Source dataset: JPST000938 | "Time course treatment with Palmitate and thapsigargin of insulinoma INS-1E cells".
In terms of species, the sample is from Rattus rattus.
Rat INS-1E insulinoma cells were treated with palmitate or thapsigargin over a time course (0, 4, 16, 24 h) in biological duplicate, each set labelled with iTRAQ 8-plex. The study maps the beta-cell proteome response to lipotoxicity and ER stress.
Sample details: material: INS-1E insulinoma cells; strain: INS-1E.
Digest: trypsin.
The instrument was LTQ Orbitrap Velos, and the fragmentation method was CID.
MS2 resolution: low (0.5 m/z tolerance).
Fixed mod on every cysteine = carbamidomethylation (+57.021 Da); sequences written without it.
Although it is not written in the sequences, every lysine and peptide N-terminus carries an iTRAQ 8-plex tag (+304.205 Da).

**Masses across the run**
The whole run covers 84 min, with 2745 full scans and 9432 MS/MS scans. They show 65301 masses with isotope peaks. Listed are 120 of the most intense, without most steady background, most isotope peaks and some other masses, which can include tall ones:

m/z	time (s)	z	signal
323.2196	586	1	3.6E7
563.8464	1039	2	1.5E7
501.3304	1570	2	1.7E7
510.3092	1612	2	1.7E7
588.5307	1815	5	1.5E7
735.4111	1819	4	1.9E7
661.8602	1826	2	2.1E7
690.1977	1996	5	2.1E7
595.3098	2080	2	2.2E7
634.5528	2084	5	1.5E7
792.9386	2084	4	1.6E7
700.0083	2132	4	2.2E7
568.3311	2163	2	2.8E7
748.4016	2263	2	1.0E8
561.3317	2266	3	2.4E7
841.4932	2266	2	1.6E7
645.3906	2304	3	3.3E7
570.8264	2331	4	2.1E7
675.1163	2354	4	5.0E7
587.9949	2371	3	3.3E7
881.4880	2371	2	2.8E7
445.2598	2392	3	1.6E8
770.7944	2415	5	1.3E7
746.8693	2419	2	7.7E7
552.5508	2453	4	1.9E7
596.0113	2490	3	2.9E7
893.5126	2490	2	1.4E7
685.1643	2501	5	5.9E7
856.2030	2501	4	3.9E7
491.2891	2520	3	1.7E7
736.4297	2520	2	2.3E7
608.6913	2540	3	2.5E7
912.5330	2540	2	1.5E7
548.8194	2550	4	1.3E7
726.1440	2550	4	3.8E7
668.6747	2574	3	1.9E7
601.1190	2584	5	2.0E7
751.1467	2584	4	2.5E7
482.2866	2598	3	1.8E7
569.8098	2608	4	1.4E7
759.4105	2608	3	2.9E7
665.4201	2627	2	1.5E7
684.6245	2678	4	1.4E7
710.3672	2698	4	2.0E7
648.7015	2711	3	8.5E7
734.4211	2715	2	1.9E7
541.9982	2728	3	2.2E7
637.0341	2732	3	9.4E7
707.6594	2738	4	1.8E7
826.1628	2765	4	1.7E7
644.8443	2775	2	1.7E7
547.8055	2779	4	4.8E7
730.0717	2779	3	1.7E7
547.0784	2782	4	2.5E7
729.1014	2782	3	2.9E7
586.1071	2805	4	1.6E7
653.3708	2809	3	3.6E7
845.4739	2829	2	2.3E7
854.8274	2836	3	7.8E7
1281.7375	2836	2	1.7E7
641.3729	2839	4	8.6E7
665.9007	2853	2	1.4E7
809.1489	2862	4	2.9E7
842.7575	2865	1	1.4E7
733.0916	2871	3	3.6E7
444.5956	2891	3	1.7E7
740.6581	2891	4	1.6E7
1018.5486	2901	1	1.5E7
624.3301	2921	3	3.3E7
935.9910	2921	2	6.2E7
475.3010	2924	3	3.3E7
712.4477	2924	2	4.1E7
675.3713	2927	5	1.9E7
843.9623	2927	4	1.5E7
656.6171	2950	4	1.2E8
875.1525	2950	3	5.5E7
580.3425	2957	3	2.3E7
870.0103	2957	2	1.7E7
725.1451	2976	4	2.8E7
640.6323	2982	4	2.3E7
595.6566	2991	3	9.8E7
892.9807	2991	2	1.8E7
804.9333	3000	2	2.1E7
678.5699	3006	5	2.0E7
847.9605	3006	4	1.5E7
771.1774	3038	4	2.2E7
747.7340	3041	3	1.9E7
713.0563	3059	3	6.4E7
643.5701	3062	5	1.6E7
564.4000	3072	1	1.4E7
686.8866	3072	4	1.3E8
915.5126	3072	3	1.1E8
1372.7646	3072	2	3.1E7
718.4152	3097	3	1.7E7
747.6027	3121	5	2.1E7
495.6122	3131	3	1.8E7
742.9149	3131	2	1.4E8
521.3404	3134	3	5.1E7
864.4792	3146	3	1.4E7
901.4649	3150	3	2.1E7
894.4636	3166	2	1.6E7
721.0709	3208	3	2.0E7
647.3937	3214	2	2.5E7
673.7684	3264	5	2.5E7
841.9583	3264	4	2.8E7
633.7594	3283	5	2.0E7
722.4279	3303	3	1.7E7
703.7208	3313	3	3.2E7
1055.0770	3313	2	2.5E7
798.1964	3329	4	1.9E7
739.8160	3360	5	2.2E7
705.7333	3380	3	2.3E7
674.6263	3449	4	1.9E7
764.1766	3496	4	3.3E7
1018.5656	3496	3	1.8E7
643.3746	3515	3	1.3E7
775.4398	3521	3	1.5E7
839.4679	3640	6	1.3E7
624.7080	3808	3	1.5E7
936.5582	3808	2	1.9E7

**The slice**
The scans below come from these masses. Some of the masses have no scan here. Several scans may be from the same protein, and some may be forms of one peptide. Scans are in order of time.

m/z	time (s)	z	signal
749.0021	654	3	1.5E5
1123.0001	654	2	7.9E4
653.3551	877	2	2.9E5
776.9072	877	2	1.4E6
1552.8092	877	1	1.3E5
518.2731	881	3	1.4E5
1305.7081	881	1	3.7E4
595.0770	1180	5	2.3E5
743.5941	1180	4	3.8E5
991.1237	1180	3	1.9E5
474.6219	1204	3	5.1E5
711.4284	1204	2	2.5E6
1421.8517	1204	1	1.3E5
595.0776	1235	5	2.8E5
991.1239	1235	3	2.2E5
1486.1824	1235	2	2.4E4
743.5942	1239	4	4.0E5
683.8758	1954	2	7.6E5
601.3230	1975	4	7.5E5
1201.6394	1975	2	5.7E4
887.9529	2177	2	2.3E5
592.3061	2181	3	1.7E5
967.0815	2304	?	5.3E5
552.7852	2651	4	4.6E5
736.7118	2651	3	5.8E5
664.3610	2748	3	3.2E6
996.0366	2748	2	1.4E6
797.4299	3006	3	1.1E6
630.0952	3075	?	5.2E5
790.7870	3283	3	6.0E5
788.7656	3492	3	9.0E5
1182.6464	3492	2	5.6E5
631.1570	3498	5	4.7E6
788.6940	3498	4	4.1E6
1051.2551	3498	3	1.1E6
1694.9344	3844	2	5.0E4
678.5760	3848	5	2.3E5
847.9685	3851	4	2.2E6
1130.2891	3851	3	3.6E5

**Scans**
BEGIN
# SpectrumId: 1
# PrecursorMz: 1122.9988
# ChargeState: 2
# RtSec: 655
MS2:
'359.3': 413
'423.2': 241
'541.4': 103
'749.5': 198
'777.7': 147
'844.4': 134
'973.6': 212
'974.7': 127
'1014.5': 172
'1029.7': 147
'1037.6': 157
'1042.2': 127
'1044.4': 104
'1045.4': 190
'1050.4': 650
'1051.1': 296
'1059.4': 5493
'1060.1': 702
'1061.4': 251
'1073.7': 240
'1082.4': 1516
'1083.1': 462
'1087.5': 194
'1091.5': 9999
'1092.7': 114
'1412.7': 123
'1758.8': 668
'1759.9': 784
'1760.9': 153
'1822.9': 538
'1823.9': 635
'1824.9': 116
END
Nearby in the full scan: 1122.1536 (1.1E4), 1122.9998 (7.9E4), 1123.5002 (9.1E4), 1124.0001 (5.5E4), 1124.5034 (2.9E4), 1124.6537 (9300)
Fragment matches:
ion	m/z
y3	423.2
b2	541.4
b6	973.6
b13	1822.9
b6 iso1	974.7
b13 iso1	1823.9
Putative peptide: HVSSEEAM(ox)RECADM(ox)TR - probable
From: Transcription elongation factor A like 5 (Tceal5, M0RDJ7, Rattus norvegicus)

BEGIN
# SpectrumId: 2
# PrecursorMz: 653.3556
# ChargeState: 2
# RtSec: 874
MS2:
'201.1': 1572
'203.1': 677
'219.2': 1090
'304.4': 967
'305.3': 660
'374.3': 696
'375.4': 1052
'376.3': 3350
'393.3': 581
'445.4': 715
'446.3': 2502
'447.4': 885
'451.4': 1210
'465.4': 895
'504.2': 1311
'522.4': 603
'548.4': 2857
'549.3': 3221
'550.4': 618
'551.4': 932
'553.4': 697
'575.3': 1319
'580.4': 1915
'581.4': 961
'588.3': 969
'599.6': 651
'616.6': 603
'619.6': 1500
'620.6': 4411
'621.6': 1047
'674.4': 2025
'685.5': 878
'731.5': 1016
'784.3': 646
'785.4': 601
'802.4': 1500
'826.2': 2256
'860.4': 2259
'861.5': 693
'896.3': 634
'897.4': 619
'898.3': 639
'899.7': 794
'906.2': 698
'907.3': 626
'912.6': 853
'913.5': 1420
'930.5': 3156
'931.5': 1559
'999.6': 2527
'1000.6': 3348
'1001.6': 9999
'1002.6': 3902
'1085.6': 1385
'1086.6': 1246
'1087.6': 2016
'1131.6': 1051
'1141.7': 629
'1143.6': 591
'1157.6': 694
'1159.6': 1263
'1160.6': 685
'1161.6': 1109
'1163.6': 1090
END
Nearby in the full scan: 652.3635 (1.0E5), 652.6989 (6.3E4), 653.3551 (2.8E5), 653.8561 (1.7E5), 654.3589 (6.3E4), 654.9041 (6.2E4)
Fragment matches:
ion	m/z
y3	375.4
y4	446.3
y5	575.3
y6	674.4
y7	802.4
y8	930.5
b1	376.3
b2	504.2
b4	731.5
b5	860.4
b6	931.5
b8	1131.6
b6-18 or y8-17	913.5
y4 iso1	447.4
b5 iso1	861.5
Putative peptide: AQQVEAAER - secure
From: Plectin (Plec, P30427, Rattus norvegicus)

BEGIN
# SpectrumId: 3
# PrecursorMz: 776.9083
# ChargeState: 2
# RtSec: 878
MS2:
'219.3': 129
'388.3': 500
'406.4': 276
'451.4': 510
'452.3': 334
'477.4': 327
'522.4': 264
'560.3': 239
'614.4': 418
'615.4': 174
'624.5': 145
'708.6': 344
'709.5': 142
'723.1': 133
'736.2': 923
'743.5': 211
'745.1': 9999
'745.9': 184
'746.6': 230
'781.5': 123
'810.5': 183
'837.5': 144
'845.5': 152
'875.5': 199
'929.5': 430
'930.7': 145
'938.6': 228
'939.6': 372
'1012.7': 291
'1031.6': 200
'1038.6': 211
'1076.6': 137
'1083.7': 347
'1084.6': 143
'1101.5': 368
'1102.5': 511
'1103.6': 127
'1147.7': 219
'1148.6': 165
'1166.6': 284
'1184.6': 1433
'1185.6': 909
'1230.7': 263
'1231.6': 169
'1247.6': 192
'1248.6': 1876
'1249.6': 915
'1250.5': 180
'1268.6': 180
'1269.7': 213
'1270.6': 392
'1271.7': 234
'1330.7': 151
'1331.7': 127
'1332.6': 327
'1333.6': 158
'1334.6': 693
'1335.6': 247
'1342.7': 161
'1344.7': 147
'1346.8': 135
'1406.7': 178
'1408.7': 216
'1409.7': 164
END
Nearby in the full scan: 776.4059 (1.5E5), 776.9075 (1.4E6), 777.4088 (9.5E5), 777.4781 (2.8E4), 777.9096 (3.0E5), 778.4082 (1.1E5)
Fragment matches:
ion	m/z
y1	451.4
y2	614.4
y3	743.5
y5	929.5
y7	1147.7
b1	406.4
b2	477.4
b5	810.5
b6	939.6
b7	1102.5
y2 iso1	615.4
y5 iso1	930.7
b7 iso1	1103.6
y7 iso1	1148.6
Putative peptide: TAM(ox)GEEYK - probable
From: Tryptophan--tRNA ligase, cytoplasmic (Wars1, Q6P7B0, Rattus norvegicus)

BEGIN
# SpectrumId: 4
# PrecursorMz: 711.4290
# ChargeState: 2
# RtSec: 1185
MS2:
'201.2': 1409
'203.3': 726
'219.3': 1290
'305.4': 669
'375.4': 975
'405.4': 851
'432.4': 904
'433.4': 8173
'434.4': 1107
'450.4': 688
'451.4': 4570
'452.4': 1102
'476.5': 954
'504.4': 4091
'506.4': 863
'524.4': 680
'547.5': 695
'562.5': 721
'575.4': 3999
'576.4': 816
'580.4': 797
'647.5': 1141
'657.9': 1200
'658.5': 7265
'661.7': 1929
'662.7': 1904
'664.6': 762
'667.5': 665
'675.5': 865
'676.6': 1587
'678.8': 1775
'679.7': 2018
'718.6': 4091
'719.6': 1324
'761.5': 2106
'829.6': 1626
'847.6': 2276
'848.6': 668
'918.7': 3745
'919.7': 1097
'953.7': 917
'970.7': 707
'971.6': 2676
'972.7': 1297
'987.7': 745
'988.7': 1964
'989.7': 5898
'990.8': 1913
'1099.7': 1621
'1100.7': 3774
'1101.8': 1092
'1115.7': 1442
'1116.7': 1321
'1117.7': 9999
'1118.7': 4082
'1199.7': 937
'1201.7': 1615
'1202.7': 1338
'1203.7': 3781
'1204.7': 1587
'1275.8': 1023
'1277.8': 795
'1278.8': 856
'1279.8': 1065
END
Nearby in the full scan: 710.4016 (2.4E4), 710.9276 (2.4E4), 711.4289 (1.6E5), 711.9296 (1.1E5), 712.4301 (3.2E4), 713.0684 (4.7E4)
Fragment matches:
ion	m/z
y1	451.4
y3	661.7
y4	718.6
y5	847.6
y6	918.7
y7	989.7
b1	433.4
b2	504.4
b3	575.4
b5	761.5
b7	971.6
y5-18	829.6
b7-18	953.7
a1	405.4
a2	476.5
y1 iso1	452.4
b3 iso1	576.4
y4 iso1	719.6
y5 iso1	848.6
y6 iso1	919.7
y7 iso1	990.8
Putative peptide: QAAEGPLK - secure
From: Glyceraldehyde-3-phosphate dehydrogenase (Gapdh, P04797, Rattus norvegicus)

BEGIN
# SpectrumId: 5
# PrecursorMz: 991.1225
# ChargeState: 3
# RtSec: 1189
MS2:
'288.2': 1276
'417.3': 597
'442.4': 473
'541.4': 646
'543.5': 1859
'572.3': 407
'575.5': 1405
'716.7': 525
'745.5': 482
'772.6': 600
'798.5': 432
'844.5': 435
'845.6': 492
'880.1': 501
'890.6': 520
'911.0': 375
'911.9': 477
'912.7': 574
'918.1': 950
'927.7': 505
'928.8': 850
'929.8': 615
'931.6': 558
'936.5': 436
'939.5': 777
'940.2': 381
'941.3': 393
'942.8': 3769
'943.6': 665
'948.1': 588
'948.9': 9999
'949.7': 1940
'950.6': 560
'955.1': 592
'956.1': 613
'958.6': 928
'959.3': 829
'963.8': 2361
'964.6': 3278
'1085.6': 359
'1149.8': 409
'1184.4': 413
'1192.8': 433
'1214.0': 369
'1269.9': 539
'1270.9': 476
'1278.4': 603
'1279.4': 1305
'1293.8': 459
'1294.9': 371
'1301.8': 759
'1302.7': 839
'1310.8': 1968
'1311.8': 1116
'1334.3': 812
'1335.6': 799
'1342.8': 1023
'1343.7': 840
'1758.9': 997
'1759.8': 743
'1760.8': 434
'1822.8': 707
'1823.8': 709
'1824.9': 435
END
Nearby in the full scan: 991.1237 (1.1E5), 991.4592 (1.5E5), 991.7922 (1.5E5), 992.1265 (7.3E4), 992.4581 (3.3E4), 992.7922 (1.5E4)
Fragment matches:
ion	m/z
y2	288.2
y3	417.3
y6	745.5
y9^2	575.5
y11	1335.6
y15^2	964.6
b2	541.4
b5	844.5
b13	1822.8
b13^2	911.9
b19^2	1278.4
b20^2	1342.8
b12-18^2	845.6
b13 iso1	1823.8
Putative peptide: HVSSEEAM(ox)RECADM(ox)TRAQEELR - secure
From: Transcription elongation factor A like 5 (Tceal5, M0RDJ7, Rattus norvegicus)

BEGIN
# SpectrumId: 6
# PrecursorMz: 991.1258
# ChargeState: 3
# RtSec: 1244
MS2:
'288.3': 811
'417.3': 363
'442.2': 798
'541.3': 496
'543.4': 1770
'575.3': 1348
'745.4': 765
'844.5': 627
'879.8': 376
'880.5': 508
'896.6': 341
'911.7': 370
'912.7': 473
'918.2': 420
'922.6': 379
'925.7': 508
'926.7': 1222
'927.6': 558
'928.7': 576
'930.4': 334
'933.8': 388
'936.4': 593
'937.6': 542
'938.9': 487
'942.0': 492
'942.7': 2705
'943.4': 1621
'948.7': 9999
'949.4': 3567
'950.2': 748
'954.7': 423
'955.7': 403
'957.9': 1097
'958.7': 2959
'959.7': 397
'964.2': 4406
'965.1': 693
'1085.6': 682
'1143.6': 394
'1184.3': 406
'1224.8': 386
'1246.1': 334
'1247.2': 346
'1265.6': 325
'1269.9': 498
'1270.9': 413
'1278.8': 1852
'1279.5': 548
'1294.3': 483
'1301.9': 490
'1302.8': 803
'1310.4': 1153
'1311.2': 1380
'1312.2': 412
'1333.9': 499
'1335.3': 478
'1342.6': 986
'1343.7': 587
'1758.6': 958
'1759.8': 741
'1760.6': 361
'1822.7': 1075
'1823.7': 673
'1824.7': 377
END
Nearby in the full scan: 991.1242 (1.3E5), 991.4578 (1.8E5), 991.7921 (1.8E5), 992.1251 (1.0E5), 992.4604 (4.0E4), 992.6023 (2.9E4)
Same precursor as scan 5. Shared peaks include scan 5's b5, b13, b20^2, y2, y3, y6, y9^2 and y15^2.
Fragment matches:
ion	m/z
y2	288.3
y3	417.3
y6	745.4
y9^2	575.3
y15^2	964.2
y21^2	1265.6
b1	442.2
b2	541.3
b5	844.5
b13	1822.7
b20^2	1342.6
b13 iso1	1823.7
Putative peptide: HVSSEEAM(ox)RECADM(ox)TRAQEELR - probable
From: Transcription elongation factor A like 5 (Tceal5, M0RDJ7, Rattus norvegicus)

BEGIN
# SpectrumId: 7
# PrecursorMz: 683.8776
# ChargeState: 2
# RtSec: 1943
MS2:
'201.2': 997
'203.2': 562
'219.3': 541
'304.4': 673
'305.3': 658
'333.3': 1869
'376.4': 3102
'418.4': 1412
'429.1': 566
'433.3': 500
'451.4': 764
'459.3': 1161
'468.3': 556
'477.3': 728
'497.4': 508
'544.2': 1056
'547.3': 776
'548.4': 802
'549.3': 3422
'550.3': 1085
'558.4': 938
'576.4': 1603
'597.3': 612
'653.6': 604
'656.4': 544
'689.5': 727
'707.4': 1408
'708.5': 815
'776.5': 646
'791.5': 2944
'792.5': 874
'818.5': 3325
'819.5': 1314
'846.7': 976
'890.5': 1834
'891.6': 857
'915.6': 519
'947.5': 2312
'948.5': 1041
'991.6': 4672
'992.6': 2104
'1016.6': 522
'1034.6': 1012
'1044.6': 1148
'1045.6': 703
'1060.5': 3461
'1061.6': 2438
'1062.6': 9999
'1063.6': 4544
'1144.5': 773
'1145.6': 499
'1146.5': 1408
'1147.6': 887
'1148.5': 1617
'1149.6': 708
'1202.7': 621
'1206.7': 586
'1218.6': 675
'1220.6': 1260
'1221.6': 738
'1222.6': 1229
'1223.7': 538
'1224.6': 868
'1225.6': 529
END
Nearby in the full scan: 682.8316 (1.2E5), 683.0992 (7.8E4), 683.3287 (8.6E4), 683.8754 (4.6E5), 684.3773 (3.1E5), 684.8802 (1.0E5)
Fragment matches:
ion	m/z
y3	333.3
y5	549.3
y7	791.5
y8	890.5
y9	991.6
b1	376.4
b2	477.3
b3	576.4
b4	689.5
b5	818.5
b7	1034.6
b2-18	459.3
b3-18	558.4
b7-18	1016.6
a3	548.4
y5 iso1	550.3
y7 iso1	792.5
b5 iso1	819.5
y8 iso1	891.6
y9 iso1	992.6
Putative peptide: ATVLESEGTR - secure
From: Stomatin-like protein 2, mitochondrial (Stoml2, Q4FZT0, Rattus norvegicus)

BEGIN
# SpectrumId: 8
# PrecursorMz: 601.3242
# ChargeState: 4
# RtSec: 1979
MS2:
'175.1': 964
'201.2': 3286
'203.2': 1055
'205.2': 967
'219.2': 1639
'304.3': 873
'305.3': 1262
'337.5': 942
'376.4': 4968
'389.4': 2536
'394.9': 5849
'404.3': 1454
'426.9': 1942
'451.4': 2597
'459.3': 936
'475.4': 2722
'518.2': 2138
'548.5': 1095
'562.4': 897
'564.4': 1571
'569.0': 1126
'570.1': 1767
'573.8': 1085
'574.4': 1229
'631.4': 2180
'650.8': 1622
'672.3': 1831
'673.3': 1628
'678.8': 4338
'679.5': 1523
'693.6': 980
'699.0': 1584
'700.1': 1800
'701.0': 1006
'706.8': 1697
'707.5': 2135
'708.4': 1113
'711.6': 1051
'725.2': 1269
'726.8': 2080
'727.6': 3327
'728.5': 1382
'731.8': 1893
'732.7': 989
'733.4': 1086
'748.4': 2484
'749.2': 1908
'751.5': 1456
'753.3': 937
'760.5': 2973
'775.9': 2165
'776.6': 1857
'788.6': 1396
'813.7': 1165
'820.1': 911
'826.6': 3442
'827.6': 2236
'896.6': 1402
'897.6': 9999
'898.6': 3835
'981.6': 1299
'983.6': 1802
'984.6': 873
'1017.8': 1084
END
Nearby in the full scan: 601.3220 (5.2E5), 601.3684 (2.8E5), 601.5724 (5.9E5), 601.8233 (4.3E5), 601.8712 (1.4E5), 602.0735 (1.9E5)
Fragment matches:
ion	m/z
y1	175.1
y3	389.4
y4	518.2
y5	631.4
y6	760.5
y9^2	711.6
y10^2	775.9
b4^2	426.9
b5	981.6
Putative peptide: RM(ox)EDETQKELETLR - secure
From: Isoform 2 of Phosphatidylinositol transfer protein beta isoform (Pitpnb, P53812-2, Rattus norvegicus) (or a close relative)

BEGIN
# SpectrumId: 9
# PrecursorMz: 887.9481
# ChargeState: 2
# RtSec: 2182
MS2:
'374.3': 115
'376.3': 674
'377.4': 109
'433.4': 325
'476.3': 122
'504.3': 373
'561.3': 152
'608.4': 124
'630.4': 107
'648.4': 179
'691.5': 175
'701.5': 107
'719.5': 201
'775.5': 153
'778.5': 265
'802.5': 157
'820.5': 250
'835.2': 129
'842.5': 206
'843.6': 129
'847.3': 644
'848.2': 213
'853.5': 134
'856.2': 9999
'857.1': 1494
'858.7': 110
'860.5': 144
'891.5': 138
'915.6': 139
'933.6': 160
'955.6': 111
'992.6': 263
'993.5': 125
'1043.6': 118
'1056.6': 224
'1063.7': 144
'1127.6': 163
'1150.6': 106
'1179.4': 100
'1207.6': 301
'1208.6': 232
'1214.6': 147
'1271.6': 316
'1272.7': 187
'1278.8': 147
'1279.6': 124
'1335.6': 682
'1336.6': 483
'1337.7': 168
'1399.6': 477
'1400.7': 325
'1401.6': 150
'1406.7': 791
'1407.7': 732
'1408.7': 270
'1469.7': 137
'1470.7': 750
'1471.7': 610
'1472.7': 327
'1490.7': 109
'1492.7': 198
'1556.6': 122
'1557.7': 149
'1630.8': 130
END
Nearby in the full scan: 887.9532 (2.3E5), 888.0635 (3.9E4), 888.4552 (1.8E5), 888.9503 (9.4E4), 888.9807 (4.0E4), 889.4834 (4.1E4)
Fragment matches:
ion	m/z
y4	374.3
y6	608.4
y8	842.5
y10	1056.6
y13	1271.6
y15	1399.6
b1	376.3
b2	433.4
b3	504.3
b6	719.5
b7	820.5
b8	933.6
a9	992.6
b1 iso1	377.4
y8 iso1	843.6
y13 iso1	1272.7
y15 iso1	1400.7
Putative peptide: AGAGSATLSM(ox)AYAGAR - secure
From: Malate dehydrogenase, mitochondrial (Mdh2, P04636, Rattus norvegicus)

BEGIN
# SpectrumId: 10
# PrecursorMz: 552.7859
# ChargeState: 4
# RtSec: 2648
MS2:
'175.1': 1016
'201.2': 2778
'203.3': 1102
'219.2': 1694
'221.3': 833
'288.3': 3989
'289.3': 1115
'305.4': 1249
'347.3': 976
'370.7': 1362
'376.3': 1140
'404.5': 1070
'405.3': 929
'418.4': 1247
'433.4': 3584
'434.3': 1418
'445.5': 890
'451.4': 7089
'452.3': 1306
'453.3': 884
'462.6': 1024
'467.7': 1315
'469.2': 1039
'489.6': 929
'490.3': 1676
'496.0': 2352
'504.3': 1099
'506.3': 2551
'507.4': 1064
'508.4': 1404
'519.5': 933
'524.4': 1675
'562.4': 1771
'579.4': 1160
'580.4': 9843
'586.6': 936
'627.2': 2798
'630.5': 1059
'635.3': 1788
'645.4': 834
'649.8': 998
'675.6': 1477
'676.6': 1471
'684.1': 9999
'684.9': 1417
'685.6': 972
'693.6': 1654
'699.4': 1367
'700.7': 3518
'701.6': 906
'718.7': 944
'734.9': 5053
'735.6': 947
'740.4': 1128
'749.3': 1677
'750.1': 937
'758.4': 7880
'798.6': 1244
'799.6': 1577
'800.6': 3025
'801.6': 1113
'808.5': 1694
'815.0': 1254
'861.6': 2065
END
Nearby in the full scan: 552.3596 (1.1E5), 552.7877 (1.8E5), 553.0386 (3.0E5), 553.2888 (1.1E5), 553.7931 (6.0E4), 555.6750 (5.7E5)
Fragment matches:
ion	m/z
y1	451.4
y3	740.4
y9^2	700.7
y10^2	758.4
b1	433.4
b4	808.5
b9^2	699.4
b10^2	734.9
y2-18 or b2-18	562.4
y2 or b2	580.4
y11^2 or b11^2	815.0
y1 iso1	452.3
Putative peptide: QFLDFGRDNACEK - secure
From: Protein-serine/threonine kinase (Pdk3, A6IPZ9, Rattus norvegicus)

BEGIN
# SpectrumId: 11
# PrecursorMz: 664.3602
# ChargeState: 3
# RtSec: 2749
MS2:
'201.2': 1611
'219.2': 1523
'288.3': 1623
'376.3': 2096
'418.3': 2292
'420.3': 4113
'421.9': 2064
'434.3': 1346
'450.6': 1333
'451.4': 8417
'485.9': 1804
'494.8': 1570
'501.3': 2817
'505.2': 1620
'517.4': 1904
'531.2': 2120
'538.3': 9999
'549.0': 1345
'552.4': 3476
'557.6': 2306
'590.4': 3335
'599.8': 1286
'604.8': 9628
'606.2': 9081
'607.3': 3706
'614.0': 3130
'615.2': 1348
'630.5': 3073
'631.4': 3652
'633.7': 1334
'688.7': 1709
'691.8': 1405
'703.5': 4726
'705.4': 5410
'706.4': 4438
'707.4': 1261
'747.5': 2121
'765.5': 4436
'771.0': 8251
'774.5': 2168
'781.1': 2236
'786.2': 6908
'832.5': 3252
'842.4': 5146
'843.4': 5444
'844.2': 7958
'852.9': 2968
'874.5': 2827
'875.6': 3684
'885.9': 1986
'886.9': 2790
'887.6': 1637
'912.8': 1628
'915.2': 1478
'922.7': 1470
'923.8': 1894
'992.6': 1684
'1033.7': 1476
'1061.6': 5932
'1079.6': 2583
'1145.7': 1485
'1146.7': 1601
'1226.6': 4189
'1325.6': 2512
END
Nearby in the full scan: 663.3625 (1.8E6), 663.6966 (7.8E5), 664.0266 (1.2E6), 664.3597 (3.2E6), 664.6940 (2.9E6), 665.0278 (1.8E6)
Fragment matches:
ion	m/z
y1	451.4
y2	538.3
y4	765.5
b1	434.3
b3	590.4
b4	703.5
b5	832.5
b6	992.6
b7	1079.6
b8	1226.6
b8^2	614.0
b9	1325.6
b11^2	771.0
y4-18	747.5
b8-18^2	604.8
Putative peptide: EGVIECSFVQSK - secure
From: Malate dehydrogenase, mitochondrial (Mdh2, P04636, Rattus norvegicus)

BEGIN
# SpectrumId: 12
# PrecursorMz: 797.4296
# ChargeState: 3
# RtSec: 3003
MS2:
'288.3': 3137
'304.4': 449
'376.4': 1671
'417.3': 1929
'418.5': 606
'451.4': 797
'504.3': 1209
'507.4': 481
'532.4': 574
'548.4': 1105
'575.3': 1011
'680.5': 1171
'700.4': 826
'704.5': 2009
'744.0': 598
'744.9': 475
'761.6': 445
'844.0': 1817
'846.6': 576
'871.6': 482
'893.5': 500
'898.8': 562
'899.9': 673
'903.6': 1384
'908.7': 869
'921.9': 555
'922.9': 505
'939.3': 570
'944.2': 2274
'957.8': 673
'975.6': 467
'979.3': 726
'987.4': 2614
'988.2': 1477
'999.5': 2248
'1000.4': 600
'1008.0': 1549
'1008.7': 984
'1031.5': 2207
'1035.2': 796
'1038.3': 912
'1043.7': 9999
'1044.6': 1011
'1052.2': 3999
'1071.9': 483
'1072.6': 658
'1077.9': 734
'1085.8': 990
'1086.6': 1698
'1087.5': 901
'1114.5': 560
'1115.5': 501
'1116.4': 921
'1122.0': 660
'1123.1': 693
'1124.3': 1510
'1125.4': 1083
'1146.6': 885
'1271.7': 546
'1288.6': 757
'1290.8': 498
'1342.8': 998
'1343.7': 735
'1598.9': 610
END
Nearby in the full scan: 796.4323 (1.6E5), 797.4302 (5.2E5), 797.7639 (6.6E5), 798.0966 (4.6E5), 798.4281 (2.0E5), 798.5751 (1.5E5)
Fragment matches:
ion	m/z
y2	288.3
y3	417.3
y4	532.4
y11^2	680.5
y14^2	844.0
y15^2	908.7
y16^2	944.2
y17^2	1008.0
b1	376.4
b2	504.3
b3	575.3
b4	704.5
b6	903.6
b7	1031.5
b15^2	987.4
b16^2	1052.2
y9-17	1146.6
y11-17	1342.8
y13-17	1598.9
y3 iso1	418.5
y11-17 iso1	1343.7
Putative peptide: AQAEAQQPVFNTLRDELR - secure
From: Plectin (Plec, P30427, Rattus norvegicus)

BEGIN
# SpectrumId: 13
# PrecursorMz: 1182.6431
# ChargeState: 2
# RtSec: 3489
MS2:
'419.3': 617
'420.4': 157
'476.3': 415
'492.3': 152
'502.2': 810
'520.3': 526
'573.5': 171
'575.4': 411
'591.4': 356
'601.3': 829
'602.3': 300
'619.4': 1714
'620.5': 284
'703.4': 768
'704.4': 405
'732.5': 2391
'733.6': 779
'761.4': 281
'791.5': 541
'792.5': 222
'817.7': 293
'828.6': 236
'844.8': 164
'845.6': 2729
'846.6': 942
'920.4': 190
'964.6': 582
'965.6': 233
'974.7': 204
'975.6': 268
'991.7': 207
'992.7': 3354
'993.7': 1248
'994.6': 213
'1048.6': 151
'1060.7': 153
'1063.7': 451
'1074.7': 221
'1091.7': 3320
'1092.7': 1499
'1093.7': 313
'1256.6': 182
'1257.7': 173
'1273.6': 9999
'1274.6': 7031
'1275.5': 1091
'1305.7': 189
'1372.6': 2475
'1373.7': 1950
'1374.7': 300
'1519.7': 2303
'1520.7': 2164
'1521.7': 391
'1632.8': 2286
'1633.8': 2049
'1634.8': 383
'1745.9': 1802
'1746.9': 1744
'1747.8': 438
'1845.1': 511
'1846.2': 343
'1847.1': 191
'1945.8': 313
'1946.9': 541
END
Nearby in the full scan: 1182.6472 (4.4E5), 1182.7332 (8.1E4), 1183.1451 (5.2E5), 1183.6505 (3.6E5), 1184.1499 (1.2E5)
Fragment matches:
ion	m/z
y6	791.5
y7	920.4
y10	1273.6
y11	1372.6
y12	1519.7
y13	1632.8
y14	1745.9
b1	419.3
b2	520.3
b3	619.4
b4	732.5
b5	845.6
b6	992.7
b7	1091.7
y5-17	703.4
y10-17	1256.6
b3-18	601.3
b5-17	828.6
b6-18	974.7
b6-17	975.6
b7-17	1074.7
a2	492.3
a3	591.4
a5	817.7
a7	1063.7
y4 or b2-18	502.2
b1 iso1	420.4
b3 iso1	620.5
b4 iso1	733.6
y6 iso1	792.5
b5 iso1	846.6
b6 iso1	993.7
b7 iso1	1092.7
y10-17 iso1	1257.7
y10 iso1	1274.6
y11 iso1	1373.7
y12 iso1	1520.7
y13 iso1	1633.8
y14 iso1	1746.9
Putative peptide: NTVILFVPQQEAW(diox)VVER - probable
From: Stomatin-like protein 2, mitochondrial (Stoml2, Q4FZT0, Rattus norvegicus)

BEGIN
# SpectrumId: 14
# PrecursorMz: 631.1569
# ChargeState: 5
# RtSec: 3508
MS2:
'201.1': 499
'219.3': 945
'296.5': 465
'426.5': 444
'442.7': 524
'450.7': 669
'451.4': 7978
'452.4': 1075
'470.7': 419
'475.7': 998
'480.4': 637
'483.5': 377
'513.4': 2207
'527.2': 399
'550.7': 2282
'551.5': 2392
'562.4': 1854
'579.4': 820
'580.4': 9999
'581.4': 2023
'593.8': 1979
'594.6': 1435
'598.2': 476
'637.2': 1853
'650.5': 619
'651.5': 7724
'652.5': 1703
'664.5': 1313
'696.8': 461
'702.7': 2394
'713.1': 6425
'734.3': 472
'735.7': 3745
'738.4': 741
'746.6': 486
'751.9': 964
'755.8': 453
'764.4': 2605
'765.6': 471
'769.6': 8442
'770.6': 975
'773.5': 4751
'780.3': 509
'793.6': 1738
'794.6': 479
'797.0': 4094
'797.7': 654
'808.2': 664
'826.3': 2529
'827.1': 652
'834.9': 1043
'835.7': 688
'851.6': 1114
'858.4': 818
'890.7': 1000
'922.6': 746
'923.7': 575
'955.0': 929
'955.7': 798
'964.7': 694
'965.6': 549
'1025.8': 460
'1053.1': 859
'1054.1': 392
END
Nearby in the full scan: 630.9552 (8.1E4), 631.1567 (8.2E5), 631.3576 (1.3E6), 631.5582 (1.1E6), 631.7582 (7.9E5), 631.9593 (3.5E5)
Fragment matches:
ion	m/z
y1	451.4
y2	580.4
y3	651.5
y4	764.4
y11^2	751.9
y12^2	808.2
b9^2	713.1
b10^2	769.6
b11^2	826.3
b12^2	890.7
b13^2	955.0
b13^3	637.2
b15^2	1053.1
b15^3	702.7
b16^3	735.7
b17^3	773.5
b18^3	797.0
b19^3	834.9
b20^3	858.4
y2-18	562.4
y4-18	746.6
y1 iso1	452.4
y2 iso1	581.4
y3 iso1	652.5
y4 iso1	765.6
Putative peptide: AW(diox)RHPDEPVLLEEPVVLALAEK - probable
From: Aldo-keto reductase family 1 member A1 (Akr1a1, P51635, Rattus norvegicus)

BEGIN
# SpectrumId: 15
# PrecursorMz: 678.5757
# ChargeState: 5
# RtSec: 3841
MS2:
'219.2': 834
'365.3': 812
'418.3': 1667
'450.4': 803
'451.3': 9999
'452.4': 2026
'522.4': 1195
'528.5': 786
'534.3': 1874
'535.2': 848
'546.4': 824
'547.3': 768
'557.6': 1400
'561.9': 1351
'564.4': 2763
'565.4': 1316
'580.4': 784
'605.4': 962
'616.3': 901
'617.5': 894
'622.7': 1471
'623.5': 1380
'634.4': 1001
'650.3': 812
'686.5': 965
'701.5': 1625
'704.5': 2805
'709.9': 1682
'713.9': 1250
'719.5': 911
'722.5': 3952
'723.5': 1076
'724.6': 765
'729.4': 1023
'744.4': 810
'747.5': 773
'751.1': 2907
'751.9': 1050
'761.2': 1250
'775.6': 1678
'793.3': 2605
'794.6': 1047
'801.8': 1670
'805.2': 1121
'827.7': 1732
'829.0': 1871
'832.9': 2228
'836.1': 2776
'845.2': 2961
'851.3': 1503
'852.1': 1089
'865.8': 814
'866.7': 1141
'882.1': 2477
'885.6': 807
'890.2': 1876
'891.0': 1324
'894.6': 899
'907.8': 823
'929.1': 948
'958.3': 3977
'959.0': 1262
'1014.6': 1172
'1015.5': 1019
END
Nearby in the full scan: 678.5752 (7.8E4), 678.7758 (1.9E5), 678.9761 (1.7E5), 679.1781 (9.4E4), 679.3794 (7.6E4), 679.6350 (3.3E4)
Fragment matches:
ion	m/z
y1	451.3
y2	564.4
y4	722.5
y14^2	851.3
y15^2	894.6
b2	534.3
b13^2	845.2
b15^2	958.3
b16^2	1014.6
y1 iso1	452.4
b2 iso1	535.2
y2 iso1	565.4
y4 iso1	723.5
Putative peptide: NDANPETHAFVTSPEIVTALAIAGTLK - secure
From: Aconitate hydratase, mitochondrial (Aco2, Q9ER34, Rattus norvegicus)

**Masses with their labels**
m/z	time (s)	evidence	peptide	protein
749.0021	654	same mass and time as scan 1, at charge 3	HVSSEEAM(ox)RECADM(ox)TR	Tceal5
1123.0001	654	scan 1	HVSSEEAM(ox)RECADM(ox)TR	Tceal5
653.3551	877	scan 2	AQQVEAAER	Plec
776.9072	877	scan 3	TAM(ox)GEEYK	Wars1
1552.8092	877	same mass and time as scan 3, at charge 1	TAM(ox)GEEYK	Wars1
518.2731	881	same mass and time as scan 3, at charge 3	TAM(ox)GEEYK	Wars1
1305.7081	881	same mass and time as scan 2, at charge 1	AQQVEAAER	Plec
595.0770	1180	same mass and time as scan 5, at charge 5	HVSSEEAM(ox)RECADM(ox)TRAQEELR	Tceal5
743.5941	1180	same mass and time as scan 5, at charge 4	HVSSEEAM(ox)RECADM(ox)TRAQEELR	Tceal5
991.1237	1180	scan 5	HVSSEEAM(ox)RECADM(ox)TRAQEELR	Tceal5
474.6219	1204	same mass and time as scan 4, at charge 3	QAAEGPLK	Gapdh
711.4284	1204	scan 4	QAAEGPLK	Gapdh
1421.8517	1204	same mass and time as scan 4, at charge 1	QAAEGPLK	Gapdh
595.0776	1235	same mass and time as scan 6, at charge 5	HVSSEEAM(ox)RECADM(ox)TRAQEELR	Tceal5
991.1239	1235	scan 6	HVSSEEAM(ox)RECADM(ox)TRAQEELR	Tceal5
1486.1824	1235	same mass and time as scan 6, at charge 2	HVSSEEAM(ox)RECADM(ox)TRAQEELR	Tceal5
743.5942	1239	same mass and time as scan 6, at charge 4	HVSSEEAM(ox)RECADM(ox)TRAQEELR	Tceal5
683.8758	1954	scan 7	ATVLESEGTR	Stoml2
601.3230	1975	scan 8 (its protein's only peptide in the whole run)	RM(ox)EDETQKELETLR	Pitpnb (or a close relative) (rests on one peptide)
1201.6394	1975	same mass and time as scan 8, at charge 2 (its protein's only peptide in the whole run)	RM(ox)EDETQKELETLR	Pitpnb (or a close relative) (rests on one peptide)
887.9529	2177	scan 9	AGAGSATLSM(ox)AYAGAR	Mdh2
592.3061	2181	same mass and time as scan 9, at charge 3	AGAGSATLSM(ox)AYAGAR	Mdh2
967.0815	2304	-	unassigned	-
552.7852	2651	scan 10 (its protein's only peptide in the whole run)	QFLDFGRDNACEK	Pdk3 (rests on one peptide)
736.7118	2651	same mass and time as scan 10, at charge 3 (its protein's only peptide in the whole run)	QFLDFGRDNACEK	Pdk3 (rests on one peptide)
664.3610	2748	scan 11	EGVIECSFVQSK	Mdh2
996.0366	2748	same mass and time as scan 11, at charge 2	EGVIECSFVQSK	Mdh2
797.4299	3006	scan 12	AQAEAQQPVFNTLRDELR	Plec
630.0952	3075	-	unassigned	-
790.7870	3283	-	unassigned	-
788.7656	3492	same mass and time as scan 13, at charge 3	NTVILFVPQQEAW(diox)VVER	Stoml2
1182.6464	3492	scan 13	NTVILFVPQQEAW(diox)VVER	Stoml2
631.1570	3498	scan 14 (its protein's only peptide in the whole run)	AW(diox)RHPDEPVLLEEPVVLALAEK	Akr1a1 (rests on one peptide)
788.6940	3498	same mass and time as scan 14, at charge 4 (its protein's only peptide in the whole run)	AW(diox)RHPDEPVLLEEPVVLALAEK	Akr1a1 (rests on one peptide)
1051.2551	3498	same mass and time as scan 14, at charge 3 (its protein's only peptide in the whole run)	AW(diox)RHPDEPVLLEEPVVLALAEK	Akr1a1 (rests on one peptide)
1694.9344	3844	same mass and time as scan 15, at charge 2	NDANPETHAFVTSPEIVTALAIAGTLK	Aco2
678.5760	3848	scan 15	NDANPETHAFVTSPEIVTALAIAGTLK	Aco2
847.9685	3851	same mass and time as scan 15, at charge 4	NDANPETHAFVTSPEIVTALAIAGTLK	Aco2
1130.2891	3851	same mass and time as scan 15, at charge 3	NDANPETHAFVTSPEIVTALAIAGTLK	Aco2

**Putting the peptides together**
- Scans 1, 5 and 6: 2 peptides of Transcription elongation factor A like 5 (Tceal5, M0RDJ7, Rattus norvegicus). These scans cover residues 167-188 of its 235 residues.
- Scans 2 and 12: 2 peptides of Plectin (Plec, P30427, Rattus norvegicus). These scans cover residues 1277-1294 and 1577-1585 of its 4687 residues.
- Scans 7 and 13: 2 peptides of Stomatin-like protein 2, mitochondrial (Stoml2, Q4FZT0, Rattus norvegicus). These scans cover residues 35-51 and 202-211 of its 353 residues.
- Scans 9 and 11: 2 peptides of Malate dehydrogenase, mitochondrial (Mdh2, P04636, Rattus norvegicus). These scans cover residues 242-257 and 270-281 of its 338 residues.